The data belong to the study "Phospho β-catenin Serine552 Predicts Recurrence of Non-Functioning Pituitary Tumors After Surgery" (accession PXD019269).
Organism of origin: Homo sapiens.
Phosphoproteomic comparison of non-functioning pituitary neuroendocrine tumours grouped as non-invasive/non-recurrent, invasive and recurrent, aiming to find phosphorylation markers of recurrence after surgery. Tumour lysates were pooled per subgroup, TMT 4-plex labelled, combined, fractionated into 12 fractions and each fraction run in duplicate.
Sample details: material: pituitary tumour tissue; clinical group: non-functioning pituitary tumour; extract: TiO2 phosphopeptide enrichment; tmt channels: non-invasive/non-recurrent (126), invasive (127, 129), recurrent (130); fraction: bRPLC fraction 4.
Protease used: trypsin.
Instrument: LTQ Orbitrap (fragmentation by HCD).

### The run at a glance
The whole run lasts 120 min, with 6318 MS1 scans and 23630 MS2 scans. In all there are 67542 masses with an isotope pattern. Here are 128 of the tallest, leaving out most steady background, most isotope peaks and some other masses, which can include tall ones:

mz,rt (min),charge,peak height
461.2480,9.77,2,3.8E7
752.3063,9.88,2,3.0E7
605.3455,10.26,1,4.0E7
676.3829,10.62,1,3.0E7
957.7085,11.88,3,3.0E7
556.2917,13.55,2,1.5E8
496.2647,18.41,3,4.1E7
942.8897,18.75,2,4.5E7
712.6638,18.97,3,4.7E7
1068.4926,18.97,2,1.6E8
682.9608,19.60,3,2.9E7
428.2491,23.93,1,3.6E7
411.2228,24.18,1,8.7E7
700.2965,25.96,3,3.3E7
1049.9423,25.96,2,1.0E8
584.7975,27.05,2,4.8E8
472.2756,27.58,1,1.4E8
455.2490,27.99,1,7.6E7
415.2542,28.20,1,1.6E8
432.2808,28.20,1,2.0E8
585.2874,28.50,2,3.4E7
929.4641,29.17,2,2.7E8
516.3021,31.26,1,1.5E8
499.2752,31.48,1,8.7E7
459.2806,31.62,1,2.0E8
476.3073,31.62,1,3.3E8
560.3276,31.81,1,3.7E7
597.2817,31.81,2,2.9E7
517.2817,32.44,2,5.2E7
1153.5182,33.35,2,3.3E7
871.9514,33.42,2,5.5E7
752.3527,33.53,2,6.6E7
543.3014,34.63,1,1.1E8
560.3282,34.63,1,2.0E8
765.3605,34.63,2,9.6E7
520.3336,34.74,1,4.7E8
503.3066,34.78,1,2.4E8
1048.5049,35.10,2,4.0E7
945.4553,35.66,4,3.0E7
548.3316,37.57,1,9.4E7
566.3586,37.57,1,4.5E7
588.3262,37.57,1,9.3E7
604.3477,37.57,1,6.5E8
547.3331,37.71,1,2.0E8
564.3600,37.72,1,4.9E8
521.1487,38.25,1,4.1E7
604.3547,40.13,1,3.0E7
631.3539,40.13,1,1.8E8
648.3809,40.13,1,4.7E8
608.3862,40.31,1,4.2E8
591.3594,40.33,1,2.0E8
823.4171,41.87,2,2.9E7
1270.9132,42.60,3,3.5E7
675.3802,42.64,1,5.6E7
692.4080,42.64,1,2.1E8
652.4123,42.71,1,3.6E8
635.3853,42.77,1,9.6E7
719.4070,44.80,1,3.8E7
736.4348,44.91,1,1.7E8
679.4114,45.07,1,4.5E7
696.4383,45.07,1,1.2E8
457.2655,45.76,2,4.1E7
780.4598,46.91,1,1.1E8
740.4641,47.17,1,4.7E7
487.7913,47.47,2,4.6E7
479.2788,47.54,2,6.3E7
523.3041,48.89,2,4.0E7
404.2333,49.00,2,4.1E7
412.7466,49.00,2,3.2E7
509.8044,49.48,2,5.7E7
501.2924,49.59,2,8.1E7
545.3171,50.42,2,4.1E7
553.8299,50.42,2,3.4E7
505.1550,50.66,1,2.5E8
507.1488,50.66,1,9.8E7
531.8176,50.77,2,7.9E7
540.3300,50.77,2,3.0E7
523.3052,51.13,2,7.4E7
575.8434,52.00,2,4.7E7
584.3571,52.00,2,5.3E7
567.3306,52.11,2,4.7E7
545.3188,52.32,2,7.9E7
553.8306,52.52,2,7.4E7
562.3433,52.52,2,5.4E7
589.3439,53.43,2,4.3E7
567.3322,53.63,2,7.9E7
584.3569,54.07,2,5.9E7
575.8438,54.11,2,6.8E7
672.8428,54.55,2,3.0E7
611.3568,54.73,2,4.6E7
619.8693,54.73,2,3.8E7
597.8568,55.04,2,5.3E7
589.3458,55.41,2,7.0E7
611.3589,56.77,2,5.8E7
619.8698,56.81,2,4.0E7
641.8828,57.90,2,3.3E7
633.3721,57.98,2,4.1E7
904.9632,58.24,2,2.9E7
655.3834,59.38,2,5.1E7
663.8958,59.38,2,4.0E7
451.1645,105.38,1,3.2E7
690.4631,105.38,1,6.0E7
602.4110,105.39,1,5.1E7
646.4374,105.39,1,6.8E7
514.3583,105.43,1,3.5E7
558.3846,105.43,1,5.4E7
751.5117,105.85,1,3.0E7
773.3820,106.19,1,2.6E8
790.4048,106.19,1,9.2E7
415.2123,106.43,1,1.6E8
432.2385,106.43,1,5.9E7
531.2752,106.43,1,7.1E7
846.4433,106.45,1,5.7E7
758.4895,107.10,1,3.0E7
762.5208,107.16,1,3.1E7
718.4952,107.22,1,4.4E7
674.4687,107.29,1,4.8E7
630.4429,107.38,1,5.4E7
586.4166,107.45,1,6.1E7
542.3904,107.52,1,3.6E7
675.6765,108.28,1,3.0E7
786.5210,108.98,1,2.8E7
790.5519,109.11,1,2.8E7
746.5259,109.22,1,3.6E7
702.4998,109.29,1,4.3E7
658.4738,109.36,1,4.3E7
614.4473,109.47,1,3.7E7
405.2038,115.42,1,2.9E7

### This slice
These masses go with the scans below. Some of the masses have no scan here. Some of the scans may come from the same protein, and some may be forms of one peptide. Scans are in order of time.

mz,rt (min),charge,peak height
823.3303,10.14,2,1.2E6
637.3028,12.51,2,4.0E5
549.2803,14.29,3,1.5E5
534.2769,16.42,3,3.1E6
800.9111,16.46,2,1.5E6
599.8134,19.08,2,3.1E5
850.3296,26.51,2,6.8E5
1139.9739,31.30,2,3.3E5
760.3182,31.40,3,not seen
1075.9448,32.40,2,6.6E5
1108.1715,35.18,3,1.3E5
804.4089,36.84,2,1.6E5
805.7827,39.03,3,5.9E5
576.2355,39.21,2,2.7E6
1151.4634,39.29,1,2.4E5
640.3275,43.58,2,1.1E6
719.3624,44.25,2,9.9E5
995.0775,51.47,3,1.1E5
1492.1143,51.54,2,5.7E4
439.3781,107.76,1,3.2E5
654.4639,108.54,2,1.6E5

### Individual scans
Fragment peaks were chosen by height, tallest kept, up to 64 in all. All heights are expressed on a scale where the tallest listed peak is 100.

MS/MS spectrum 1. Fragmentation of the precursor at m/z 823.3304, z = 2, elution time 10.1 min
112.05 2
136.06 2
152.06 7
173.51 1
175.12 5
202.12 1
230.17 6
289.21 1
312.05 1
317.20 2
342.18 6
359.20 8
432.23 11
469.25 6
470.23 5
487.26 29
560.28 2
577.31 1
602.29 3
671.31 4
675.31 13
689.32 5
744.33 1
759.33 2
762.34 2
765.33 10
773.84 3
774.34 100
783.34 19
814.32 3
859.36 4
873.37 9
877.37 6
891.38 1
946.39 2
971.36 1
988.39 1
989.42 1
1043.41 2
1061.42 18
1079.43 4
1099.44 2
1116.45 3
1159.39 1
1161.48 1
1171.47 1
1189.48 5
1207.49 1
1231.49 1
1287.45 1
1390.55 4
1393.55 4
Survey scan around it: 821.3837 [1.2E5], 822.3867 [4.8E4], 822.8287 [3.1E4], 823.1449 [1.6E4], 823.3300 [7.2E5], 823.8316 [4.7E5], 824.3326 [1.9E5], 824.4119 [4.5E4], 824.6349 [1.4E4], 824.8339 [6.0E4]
Match: [TMT6plex]-SDQDSDS[Phospho]DQPSR (confidence 95%)
Matched peaks: 175.12 y1 | 230.17 cleaved tag | 289.21 a1 | 317.20 b1 | 342.18 y3-NH3 | 359.20 y3 | 432.23 b2 | 469.25 y4-H2O | 470.23 y4-NH3 | 487.26 y4 | 560.28 b3 | 602.29 y5 | 671.31 y6-H3PO4 | 675.31 b4 | 744.33 b5-H2O | 762.34 b5 | 774.34 precursor-H3PO4++ | 814.32 precursor-H2O++ | 859.36 b6-H2O | 873.37 y8-H3PO4 | 877.37 b6 | 946.39 b7-H3PO4 | 988.39 y9-H3PO4 | 1061.42 b8-H3PO4 | 1116.45 y10-H3PO4 | 1159.39 b8 | 1189.48 b9-H3PO4 | 1231.49 y11-H3PO4 | 1287.45 b9

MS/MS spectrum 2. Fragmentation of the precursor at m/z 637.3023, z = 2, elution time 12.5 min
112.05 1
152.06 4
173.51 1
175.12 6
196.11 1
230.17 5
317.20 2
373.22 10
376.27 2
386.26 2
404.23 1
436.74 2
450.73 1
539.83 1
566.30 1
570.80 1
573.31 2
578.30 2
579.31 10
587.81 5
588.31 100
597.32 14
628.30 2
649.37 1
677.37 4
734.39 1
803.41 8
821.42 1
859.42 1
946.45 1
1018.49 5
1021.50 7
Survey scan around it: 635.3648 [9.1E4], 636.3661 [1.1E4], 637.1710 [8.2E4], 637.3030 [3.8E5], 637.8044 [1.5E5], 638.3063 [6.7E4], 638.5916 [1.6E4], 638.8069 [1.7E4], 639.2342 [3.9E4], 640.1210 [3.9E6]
Match: [TMT6plex]-SSSSVGS[Phospho]PTR (confidence 98%)
Matched peaks: 175.12 y1 | 230.17 cleaved tag | 317.20 b1 | 373.22 y3 | 404.23 b2 | 578.30 b4 | 588.31 precursor-H3PO4++ | 628.30 precursor-H2O++ | 649.37 a5 | 677.37 b5 | 734.39 b6 | 803.41 b7-H3PO4 | 859.42 y9-H3PO4

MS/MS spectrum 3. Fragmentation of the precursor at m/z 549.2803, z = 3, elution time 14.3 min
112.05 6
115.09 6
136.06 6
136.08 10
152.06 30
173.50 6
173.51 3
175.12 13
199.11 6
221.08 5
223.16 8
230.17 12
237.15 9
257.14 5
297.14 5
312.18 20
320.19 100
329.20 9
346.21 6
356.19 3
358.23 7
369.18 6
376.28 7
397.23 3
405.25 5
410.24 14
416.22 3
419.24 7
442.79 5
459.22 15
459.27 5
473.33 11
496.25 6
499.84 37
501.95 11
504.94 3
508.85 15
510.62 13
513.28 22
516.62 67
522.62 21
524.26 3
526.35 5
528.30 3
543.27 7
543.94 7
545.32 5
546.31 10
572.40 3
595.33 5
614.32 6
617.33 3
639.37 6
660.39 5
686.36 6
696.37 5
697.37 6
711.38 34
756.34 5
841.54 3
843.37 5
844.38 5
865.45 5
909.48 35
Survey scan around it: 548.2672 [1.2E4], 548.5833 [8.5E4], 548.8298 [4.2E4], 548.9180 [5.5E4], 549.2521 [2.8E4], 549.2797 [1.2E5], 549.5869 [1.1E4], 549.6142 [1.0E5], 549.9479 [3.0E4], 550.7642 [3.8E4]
Match: [TMT6plex]-RSPS[Phospho]PTPTPGPSR (confidence 95%)
Matched peaks: 175.12 y1 | 199.11 PT internal | 230.17 cleaved tag | 237.15 b2++ | 257.14 y5++ | 320.19 b4-H3PO4++ | 356.19 y7++ | 369.18 b4++ | 416.22 y4 | 419.24 b6-H3PO4++ | 459.22 b6-H2O++ | 496.25 y5-NH3 | 513.28 y5 | 516.62 precursor-H3PO4+++ | 543.27 precursor-H2O+++ | 595.33 b10-H3PO4++ | 614.32 y6 | 639.37 b4-H3PO4 | 711.38 y7 | 909.48 y9

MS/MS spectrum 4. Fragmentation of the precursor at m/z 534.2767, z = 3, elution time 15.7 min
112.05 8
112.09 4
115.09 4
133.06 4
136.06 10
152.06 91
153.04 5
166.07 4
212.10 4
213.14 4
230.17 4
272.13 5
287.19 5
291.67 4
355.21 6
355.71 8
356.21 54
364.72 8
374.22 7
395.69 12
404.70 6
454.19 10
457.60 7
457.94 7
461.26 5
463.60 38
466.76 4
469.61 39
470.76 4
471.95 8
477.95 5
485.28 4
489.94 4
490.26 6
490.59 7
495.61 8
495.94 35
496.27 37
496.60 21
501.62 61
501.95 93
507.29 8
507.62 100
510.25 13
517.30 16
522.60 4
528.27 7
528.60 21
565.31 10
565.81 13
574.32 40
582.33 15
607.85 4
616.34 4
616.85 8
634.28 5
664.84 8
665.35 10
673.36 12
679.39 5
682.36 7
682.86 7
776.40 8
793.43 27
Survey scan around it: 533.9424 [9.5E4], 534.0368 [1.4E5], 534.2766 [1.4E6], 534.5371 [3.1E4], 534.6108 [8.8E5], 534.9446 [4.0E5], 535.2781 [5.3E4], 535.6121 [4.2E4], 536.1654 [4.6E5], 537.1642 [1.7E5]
Match: [TMT6plex]-GS[Phospho]PTRPNPPVRN (confidence 99%)
Matched peaks: 112.09 immonium R-NH3 | 133.06 y1 | 230.17 cleaved tag | 272.13 y2-NH3 | 287.19 b1 | 291.67 y5++ | 355.21 PTR internal | 355.71 b5-H3PO4++ | 356.21 b2-H3PO4 | 395.69 b5-H2O++ | 404.70 b5++ | 454.19 b2 | 461.26 b7-H3PO4++ | 466.76 y8-NH3++ | 485.28 y4 | 501.62 precursor-H3PO4+++ | 501.95 precursor-H3PO4+++ M+1 | 510.25 b7++ | 528.27 precursor-H2O+++ | 528.60 precursor-NH3+++ | 565.31 y5-NH3 | 565.81 y10-NH3++ | 574.32 y10++ | 582.33 y5 | 607.85 b10-H3PO4++ | 634.28 b4-H2O | 776.40 y7-NH3 | 793.43 y7

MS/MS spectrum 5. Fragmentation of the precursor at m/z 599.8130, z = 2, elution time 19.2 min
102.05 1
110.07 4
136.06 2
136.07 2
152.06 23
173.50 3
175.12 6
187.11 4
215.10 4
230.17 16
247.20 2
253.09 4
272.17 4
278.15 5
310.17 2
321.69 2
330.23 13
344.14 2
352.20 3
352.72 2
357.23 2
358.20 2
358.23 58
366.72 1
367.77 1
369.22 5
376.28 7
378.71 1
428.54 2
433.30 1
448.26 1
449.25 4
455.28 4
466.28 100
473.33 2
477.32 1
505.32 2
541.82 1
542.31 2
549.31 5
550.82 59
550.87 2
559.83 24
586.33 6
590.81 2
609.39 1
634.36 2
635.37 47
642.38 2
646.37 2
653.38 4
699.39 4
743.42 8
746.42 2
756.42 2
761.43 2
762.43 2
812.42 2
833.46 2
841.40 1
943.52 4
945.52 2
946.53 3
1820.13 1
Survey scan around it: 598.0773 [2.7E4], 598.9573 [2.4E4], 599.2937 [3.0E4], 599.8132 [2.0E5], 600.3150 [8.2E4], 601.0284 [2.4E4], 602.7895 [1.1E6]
Match: [TMT6plex]-QPPT[Phospho]PPPR (confidence 99%)
Matched peaks: 175.12 y1 | 230.17 cleaved tag | 272.17 y2 | 330.23 a1 | 352.20 y3-NH3 | 358.23 b1 | 369.22 y3 | 448.26 y4-H2O | 449.25 y4-NH3 | 455.28 b2 | 466.28 y4 | 549.31 y5-H3PO4 | 550.82 precursor-H3PO4++ | 590.81 precursor-H2O++ | 635.37 b4-H3PO4 | 646.37 y6-H3PO4 | 743.42 y7-H3PO4 | 841.40 y7

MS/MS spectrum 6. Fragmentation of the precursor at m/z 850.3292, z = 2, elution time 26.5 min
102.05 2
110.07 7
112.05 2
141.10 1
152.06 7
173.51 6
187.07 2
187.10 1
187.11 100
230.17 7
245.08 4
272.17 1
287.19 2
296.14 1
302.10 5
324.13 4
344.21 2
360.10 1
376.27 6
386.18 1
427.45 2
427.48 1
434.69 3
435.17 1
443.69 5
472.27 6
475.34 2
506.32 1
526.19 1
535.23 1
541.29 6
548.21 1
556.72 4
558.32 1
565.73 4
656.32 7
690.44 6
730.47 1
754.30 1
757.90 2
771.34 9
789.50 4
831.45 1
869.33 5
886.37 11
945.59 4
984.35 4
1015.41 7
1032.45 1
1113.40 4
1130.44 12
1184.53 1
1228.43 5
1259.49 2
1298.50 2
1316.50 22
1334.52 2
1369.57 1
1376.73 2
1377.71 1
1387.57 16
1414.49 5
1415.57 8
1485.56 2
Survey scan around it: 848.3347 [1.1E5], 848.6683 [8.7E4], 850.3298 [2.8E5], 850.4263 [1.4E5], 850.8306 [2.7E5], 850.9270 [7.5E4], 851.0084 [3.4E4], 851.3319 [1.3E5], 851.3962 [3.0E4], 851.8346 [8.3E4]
Match: [TMT6plex]-GGQS[Phospho]DDDEDEGVPA (confidence 99%)
Matched peaks: 102.05 immonium E | 187.07 EG internal | 187.11 y2 | 230.17 cleaved tag | 245.08 DE internal | 287.19 b1 | 302.10 DEG internal | 344.21 b2 | 360.10 DDE internal | 472.27 b3 | 541.29 b4-H3PO4 | 656.32 b5-H3PO4 | 754.30 b5 | 771.34 b6-H3PO4 | 869.33 b6 | 886.37 b7-H3PO4 | 984.35 b7 | 1015.41 b8-H3PO4 | 1113.40 b8 | 1130.44 b9-H3PO4 | 1228.43 b9 | 1259.49 b10-H3PO4 | 1316.50 b11-H3PO4 | 1414.49 b11 | 1415.57 b12-H3PO4

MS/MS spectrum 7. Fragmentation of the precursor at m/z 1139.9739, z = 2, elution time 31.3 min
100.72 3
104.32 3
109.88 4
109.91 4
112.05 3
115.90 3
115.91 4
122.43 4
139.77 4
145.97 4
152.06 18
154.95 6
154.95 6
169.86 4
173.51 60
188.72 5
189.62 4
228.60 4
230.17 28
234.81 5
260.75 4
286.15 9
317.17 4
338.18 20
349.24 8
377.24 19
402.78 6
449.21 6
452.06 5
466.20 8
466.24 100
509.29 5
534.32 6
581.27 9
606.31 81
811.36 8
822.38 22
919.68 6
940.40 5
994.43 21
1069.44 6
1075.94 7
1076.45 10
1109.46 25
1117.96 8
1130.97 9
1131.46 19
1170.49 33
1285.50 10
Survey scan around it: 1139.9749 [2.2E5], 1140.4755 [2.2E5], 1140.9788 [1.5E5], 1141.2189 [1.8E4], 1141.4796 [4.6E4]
Match: [TMT6plex]-FNDSEGDDTEETEDYRQ (confidence 99%)
Matched peaks: 230.17 cleaved tag | 286.15 y2-NH3 | 349.24 a1 | 377.24 b1 | 449.21 y3-NH3 | 466.24 y3 | 581.27 y4 | 606.31 b3 | 811.36 y6 | 822.38 b5 | 940.40 y7 | 994.43 b7 | 1069.44 y8 | 1109.46 b8 | 1130.97 precursor-H2O++ | 1131.46 precursor-NH3++ | 1170.49 y9 | 1285.50 y10

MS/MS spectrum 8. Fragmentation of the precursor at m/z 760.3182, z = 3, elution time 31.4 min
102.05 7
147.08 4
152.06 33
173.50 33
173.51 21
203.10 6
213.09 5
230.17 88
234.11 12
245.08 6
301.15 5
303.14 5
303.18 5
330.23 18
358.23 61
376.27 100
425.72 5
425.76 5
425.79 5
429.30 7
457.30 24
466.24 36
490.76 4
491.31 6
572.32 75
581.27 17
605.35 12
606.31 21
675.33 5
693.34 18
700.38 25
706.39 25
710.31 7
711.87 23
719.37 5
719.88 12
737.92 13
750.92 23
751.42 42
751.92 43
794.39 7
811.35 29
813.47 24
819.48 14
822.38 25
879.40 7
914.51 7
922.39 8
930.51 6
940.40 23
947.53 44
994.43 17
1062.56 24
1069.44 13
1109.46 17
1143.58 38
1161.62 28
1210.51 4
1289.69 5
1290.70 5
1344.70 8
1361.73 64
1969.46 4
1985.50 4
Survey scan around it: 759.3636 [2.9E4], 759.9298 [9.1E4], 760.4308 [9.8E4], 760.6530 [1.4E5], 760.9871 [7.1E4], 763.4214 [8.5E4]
Same neutral mass as scan 7, in a different charge state and at about the same time. Recurring here: that scan's b5, b7, b8, y3, y4, y6, y7 and y8.
Match: [TMT6plex]-FNDSEGDDTEETEDYRQ (confidence 99%)
Matched peaks: 102.05 immonium E | 147.08 y1 | 230.17 cleaved tag | 303.18 y2 | 466.24 y3 | 581.27 y4 | 606.31 b3 | 675.33 b4-H2O | 693.34 b4 | 710.31 y5 | 794.39 a5 | 811.35 y6 | 822.38 b5 | 879.40 b6 | 922.39 y7-H2O | 940.40 y7 | 994.43 b7 | 1069.44 y8 | 1109.46 b8 | 1210.51 b9

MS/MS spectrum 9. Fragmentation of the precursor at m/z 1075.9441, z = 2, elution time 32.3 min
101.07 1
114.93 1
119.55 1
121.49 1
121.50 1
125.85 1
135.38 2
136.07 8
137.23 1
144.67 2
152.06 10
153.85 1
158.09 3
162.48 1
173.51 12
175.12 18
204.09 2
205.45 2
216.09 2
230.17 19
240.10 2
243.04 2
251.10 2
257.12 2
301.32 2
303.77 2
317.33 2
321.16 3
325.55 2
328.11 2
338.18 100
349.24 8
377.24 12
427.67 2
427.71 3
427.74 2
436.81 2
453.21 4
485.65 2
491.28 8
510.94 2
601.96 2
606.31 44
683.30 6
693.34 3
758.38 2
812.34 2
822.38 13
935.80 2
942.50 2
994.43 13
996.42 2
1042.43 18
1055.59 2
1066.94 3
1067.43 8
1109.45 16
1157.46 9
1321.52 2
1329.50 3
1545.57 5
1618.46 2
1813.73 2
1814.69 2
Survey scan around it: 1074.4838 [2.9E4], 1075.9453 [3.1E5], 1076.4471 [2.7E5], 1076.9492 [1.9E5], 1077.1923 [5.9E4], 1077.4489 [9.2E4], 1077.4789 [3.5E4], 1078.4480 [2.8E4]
Compared with scan 8, the neutral mass is about 128.06 Da lighter. Recurring here: scan 8's b3, b4, b5, b7 and b8. Shifted by that mass: scan 8's y2 to 175.12 (y1 here), y3 to 338.18 (y2 here), y4 to 453.21 (y3 here), y6 to 683.30 (y5 here), y7 to 812.34 (y6 here).
Match: [TMT6plex]-FNDSEGDDTEETEDYR (confidence 99%)
Matched peaks: 136.07 immonium Y | 158.09 y1-NH3 | 175.12 y1 | 230.17 cleaved tag | 321.16 y2-NH3 | 338.18 y2 | 349.24 a1 | 377.24 b1 | 453.21 y3 | 491.28 b2 | 606.31 b3 | 683.30 y5 | 693.34 b4 | 812.34 y6 | 822.38 b5 | 994.43 b7 | 1042.43 y8 | 1066.94 precursor-H2O++ | 1067.43 precursor-NH3++ | 1109.45 b8 | 1157.46 y9 | 1321.52 b10-H2O | 1329.50 y11 | 1545.57 y13

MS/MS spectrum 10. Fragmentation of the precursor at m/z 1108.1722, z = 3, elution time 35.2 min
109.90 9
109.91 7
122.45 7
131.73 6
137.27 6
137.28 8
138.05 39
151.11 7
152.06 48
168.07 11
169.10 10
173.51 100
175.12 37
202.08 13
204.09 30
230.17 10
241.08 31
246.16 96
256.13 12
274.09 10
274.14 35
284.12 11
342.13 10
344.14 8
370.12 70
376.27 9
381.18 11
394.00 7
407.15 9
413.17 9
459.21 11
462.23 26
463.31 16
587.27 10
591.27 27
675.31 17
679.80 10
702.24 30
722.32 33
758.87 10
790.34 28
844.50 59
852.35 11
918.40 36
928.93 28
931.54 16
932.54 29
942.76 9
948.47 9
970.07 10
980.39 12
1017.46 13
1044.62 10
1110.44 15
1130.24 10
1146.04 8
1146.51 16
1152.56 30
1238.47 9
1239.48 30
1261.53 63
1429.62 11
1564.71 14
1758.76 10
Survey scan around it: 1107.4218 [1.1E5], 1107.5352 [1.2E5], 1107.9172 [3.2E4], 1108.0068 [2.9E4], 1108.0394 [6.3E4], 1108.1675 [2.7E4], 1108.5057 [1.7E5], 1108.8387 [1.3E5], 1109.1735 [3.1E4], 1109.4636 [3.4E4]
Match: [TMT6plex]-DGGSEDQVEDPALSEPGEEPQRPSPSEPGT (confidence 90%)
Matched peaks: 202.08 GGS internal | 230.17 cleaved tag | 256.13 y3-H2O | 274.14 y3 | 284.12 DPA internal | 342.13 EDP internal | 344.14 VED internal | 413.17 EDPA internal | 587.27 y6 | 675.31 b5 | 790.34 b6 | 918.40 b7 | 1017.46 b8 | 1146.51 b9 | 1152.56 y11 | 1261.53 b10 | 1429.62 b12 | 1564.71 y15

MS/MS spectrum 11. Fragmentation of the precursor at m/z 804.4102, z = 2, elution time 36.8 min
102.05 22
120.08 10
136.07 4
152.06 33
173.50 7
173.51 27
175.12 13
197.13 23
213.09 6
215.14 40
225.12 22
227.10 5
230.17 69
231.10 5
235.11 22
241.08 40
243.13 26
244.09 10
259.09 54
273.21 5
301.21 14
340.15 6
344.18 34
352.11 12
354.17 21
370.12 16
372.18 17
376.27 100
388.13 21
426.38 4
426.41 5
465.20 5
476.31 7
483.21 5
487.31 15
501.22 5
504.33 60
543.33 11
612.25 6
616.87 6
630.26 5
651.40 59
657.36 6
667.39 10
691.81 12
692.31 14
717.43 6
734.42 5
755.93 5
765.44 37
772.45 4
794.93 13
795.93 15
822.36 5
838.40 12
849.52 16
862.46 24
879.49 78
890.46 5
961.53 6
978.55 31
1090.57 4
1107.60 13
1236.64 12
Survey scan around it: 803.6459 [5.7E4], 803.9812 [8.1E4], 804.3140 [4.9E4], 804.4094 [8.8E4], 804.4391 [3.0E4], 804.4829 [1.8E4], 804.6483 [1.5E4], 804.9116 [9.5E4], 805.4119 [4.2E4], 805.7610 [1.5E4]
Match: ELEEEVNNFQK[TMT6plex] (confidence 99%)
Matched peaks: 102.05 a1 | 120.08 immonium F | 215.14 a2 | 225.12 b2-H2O | 230.17 cleaved tag | 231.10 EE-CO internal | 241.08 EE-H2O internal | 243.13 b2 | 259.09 EE internal | 344.18 a3 | 354.17 b3-H2O | 370.12 EEE-H2O internal | 372.18 b3 | 376.27 y1 | 388.13 EEE internal | 483.21 b4-H2O | 487.31 y2-NH3 | 501.22 b4 | 504.33 y2 | 612.25 b5-H2O | 630.26 b5 | 651.40 y3 | 765.44 y4 | 862.46 y5-NH3 | 879.49 y5 | 961.53 y6-NH3 | 978.55 y6 | 1090.57 y7-NH3 | 1107.60 y7 | 1236.64 y8

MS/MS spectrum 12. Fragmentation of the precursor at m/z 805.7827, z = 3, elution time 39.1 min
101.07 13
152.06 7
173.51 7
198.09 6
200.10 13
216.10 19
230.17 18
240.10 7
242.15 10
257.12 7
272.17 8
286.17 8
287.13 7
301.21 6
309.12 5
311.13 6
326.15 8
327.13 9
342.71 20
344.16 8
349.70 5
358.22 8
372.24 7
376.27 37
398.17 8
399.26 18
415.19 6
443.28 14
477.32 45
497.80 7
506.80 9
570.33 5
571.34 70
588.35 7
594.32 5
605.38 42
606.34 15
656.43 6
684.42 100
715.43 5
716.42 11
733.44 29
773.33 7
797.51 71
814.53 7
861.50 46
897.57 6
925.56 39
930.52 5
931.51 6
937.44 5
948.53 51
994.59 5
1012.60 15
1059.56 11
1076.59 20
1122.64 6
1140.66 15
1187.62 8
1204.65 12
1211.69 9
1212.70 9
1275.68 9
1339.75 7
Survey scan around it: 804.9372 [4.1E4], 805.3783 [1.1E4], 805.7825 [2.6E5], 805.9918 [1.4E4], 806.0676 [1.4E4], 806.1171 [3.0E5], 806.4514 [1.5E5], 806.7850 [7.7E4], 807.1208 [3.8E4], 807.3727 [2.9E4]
Match: [TMT6plex]-AAAQLLQSQAQQSGAQQTK[TMT6plex] (confidence 99%)
Matched peaks: 101.07 immonium Q | 198.09 QS-H2O internal | 200.10 AQ internal | 216.10 QS internal | 230.17 cleaved tag | 242.15 QL internal | 257.12 QQ internal | 287.13 SQA internal | 301.21 b1 | 326.15 QSQ-H2O internal | 344.16 QSQ internal | 358.22 y4-H2O++ | 372.24 b2 | 376.27 y1 | 415.19 QSQA internal | 443.28 b3 | 477.32 y2 | 571.34 b4 | 588.35 y3-NH3 | 605.38 y3 | 656.43 a5 | 684.42 b5 | 715.43 y4-H2O | 716.42 y4-NH3 | 733.44 y4 | 797.51 b6 | 861.50 y6 | 897.57 a7 | 925.56 b7 | 930.52 y7-H2O | 931.51 y7-NH3 | 948.53 y7 | 994.59 b8-H2O | 1012.60 b8 | 1059.56 y8-NH3 | 1076.59 y8 | 1122.64 b9-H2O | 1140.66 b9 | 1187.62 y9-NH3 | 1204.65 y9 | 1211.69 b10 | 1212.70 b10 M+1 | 1275.68 y10 | 1339.75 b11

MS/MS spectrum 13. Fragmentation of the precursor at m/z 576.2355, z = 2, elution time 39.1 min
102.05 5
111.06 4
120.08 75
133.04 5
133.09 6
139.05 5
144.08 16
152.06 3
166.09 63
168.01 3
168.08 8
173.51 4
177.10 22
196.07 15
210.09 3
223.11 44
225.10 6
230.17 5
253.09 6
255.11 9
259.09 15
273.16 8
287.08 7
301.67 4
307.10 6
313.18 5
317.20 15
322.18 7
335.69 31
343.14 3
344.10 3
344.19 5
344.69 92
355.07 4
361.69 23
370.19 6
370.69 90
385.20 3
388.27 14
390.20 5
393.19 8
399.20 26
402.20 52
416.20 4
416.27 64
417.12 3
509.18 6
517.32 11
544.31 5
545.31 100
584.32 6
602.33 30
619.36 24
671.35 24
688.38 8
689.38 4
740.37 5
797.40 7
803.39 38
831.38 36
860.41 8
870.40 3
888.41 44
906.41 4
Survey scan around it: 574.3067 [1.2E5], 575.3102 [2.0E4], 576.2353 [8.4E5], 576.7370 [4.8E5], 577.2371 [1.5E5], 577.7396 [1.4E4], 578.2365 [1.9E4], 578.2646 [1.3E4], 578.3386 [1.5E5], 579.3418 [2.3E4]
Match: [TMT6plex]-SVEGS[Phospho]C[Carbamidomethyl]GF (confidence 99%)
Matched peaks: 102.05 immonium E | 120.08 immonium F | 133.04 immonium C(cam) | 166.09 y1 | 223.11 y2 | 230.17 cleaved tag | 317.20 b1 | 388.27 a2 | 416.27 b2 | 509.18 y5-H3PO4 | 517.32 a3 | 545.31 b3 | 584.32 b4-H2O | 602.33 b4 | 671.35 b5-H3PO4 | 831.38 b6-H3PO4 | 888.41 b7-H3PO4

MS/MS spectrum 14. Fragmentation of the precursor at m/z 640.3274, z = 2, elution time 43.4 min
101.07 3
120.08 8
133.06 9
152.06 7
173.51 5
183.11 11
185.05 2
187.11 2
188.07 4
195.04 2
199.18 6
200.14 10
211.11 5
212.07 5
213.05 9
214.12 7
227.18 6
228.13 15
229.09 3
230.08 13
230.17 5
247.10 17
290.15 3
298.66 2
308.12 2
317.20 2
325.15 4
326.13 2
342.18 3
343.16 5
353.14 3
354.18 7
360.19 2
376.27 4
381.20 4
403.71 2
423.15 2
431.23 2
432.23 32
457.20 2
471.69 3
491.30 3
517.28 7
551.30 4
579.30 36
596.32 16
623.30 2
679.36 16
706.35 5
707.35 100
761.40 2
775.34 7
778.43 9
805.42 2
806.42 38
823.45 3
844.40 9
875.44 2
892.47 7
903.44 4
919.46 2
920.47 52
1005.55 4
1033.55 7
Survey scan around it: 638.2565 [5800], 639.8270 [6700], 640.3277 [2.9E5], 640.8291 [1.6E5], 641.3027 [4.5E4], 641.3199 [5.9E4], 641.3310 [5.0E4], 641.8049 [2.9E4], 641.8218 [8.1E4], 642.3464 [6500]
Match: [TMT6plex]-SDFQVNLNN (confidence 99%)
Matched peaks: 101.07 immonium Q | 120.08 immonium F | 133.06 y1 | 200.14 QV-CO internal | 214.12 VN internal | 228.13 QV internal | 229.09 y2-H2O | 230.08 y2-NH3 | 230.17 cleaved tag | 247.10 y2 | 317.20 b1 | 342.18 y3-H2O | 343.16 y3-NH3 | 360.19 y3 | 432.23 b2 | 457.20 y4-NH3 | 551.30 a3 | 579.30 b3 | 679.36 a4 | 707.35 b4 | 778.43 a5 | 806.42 b5 | 892.47 a6 | 903.44 b6-NH3 | 920.47 b6 | 1005.55 a7 | 1033.55 b7

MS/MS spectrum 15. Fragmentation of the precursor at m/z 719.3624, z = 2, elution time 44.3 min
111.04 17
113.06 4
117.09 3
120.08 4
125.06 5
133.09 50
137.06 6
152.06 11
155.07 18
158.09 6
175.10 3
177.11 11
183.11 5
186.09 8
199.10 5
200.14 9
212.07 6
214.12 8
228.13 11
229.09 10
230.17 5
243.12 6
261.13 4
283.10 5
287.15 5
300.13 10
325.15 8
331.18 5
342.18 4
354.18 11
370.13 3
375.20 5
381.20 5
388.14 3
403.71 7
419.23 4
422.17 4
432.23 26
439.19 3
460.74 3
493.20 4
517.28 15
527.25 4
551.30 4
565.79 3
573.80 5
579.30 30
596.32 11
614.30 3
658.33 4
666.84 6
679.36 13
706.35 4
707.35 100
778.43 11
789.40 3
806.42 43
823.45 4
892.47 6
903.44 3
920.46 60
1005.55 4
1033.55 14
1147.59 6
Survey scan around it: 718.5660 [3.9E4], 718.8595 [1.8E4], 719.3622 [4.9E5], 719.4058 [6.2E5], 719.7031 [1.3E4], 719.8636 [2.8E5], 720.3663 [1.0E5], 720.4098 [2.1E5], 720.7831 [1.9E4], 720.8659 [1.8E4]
Against scan 14, this peptide measures about 158.07 Da heavier. The peaks in common include that scan's b2, b3, b4, b5, b6 and b7.
Match: [TMT6plex]-SDFQVNLNNAS (confidence 99%)
Matched peaks: 120.08 immonium F | 158.09 NA-CO internal | 186.09 NA internal | 200.14 QV-CO internal | 214.12 VN internal | 228.13 QV internal | 229.09 NN internal | 230.17 cleaved tag | 300.13 NNA internal | 342.18 QVN internal | 375.20 FQV internal | 388.14 y4-NH3 | 432.23 b2 | 551.30 a3 | 579.30 b3 | 679.36 a4 | 707.35 b4 | 778.43 a5 | 789.40 b5-NH3 | 806.42 b5 | 892.47 a6 | 903.44 b6-NH3 | 920.46 b6 | 1005.55 a7 | 1033.55 b7 | 1147.59 b8

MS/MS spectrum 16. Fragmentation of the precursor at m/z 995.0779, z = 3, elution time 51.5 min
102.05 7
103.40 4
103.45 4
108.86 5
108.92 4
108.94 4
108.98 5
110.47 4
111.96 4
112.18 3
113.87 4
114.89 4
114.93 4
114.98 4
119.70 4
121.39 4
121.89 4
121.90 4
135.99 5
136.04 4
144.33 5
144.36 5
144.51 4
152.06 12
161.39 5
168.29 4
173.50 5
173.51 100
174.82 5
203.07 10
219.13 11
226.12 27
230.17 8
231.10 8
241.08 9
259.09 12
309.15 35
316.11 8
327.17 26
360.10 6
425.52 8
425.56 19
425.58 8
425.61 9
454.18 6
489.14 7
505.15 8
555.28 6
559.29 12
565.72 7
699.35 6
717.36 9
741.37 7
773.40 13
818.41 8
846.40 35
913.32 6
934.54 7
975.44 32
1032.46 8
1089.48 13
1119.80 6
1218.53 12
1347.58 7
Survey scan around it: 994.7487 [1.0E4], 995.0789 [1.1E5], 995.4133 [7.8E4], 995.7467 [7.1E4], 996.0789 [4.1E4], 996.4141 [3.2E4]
Match: [TMT6plex]-EAEGTEEGGEEEDDEEMDPQTIDSL (confidence 90%)
Matched peaks: 102.05 immonium E | 219.13 y2 | 230.17 cleaved tag | 309.15 PQT-H2O internal | 316.11 EEG internal | 327.17 PQT internal | 360.10 EDD internal | 489.14 EEDD internal | 555.28 PQTID internal | 559.29 b3 | 699.35 b5-H2O | 717.36 b5 | 773.40 y7 | 818.41 a6 | 846.40 b6 | 975.44 b7 | 1032.46 b8 | 1089.48 b9 | 1218.53 b10 | 1347.58 b11

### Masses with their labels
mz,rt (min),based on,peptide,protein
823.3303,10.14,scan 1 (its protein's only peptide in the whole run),[TMT6plex]-SDQDSDS[Phospho]DQPSR,CTR9 (rests on one peptide)
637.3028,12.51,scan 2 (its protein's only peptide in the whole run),[TMT6plex]-SSSSVGS[Phospho]PTR,TANC2 (rests on one peptide)
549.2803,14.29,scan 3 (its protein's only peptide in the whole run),[TMT6plex]-RSPS[Phospho]PTPTPGPSR,CENPA (rests on one peptide)
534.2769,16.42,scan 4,[TMT6plex]-GS[Phospho]PTRPNPPVRN,DPYSL3
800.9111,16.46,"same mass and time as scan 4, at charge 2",[TMT6plex]-GS[Phospho]PTRPNPPVRN,DPYSL3
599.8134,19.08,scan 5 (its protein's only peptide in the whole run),[TMT6plex]-QPPT[Phospho]PPPR,ARHGEF17 (rests on one peptide)
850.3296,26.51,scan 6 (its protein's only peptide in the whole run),[TMT6plex]-GGQS[Phospho]DDDEDEGVPA,GBF1 (rests on one peptide)
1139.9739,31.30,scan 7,[TMT6plex]-FNDSEGDDTEETEDYRQ,BCLAF1
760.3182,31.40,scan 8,[TMT6plex]-FNDSEGDDTEETEDYRQ,BCLAF1
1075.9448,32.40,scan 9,[TMT6plex]-FNDSEGDDTEETEDYR,BCLAF1
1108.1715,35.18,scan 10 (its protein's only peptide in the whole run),[TMT6plex]-DGGSEDQVEDPALSEPGEEPQRPSPSEPGT,PPP1R1B (rests on one peptide)
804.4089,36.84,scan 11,ELEEEVNNFQK[TMT6plex],SEPTIN11
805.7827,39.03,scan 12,[TMT6plex]-AAAQLLQSQAQQSGAQQTK[TMT6plex],SEPTIN11
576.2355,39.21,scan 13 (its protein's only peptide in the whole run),[TMT6plex]-SVEGS[Phospho]C[Carbamidomethyl]GF,GH1 (or a close relative) (rests on one peptide)
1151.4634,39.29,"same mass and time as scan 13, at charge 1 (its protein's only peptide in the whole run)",[TMT6plex]-SVEGS[Phospho]C[Carbamidomethyl]GF,GH1 (or a close relative) (rests on one peptide)
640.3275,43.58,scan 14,[TMT6plex]-SDFQVNLNN,CTNND1
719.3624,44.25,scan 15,[TMT6plex]-SDFQVNLNNAS,CTNND1
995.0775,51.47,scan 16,[TMT6plex]-EAEGTEEGGEEEDDEEMDPQTIDSL,VGF
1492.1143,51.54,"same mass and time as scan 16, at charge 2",[TMT6plex]-EAEGTEEGGEEEDDEEMDPQTIDSL,VGF
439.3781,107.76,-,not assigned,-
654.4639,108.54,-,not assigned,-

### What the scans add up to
- Scans 7, 8 and 9: 2 peptides of Bcl-2-associated transcription factor 1 (BCLAF1, Q9NYF8). These scans cover residues 394-410 of its 920 residues.
- Scans 11 and 12: 2 peptides of Septin-11 (SEPTIN11, Q9NVA2). These scans cover residues 387-397 and 400-418 of its 429 residues.
- Scans 14 and 15: 2 peptides of Catenin delta-1 (CTNND1, O60716). These scans cover residues 847-857 of its 968 residues.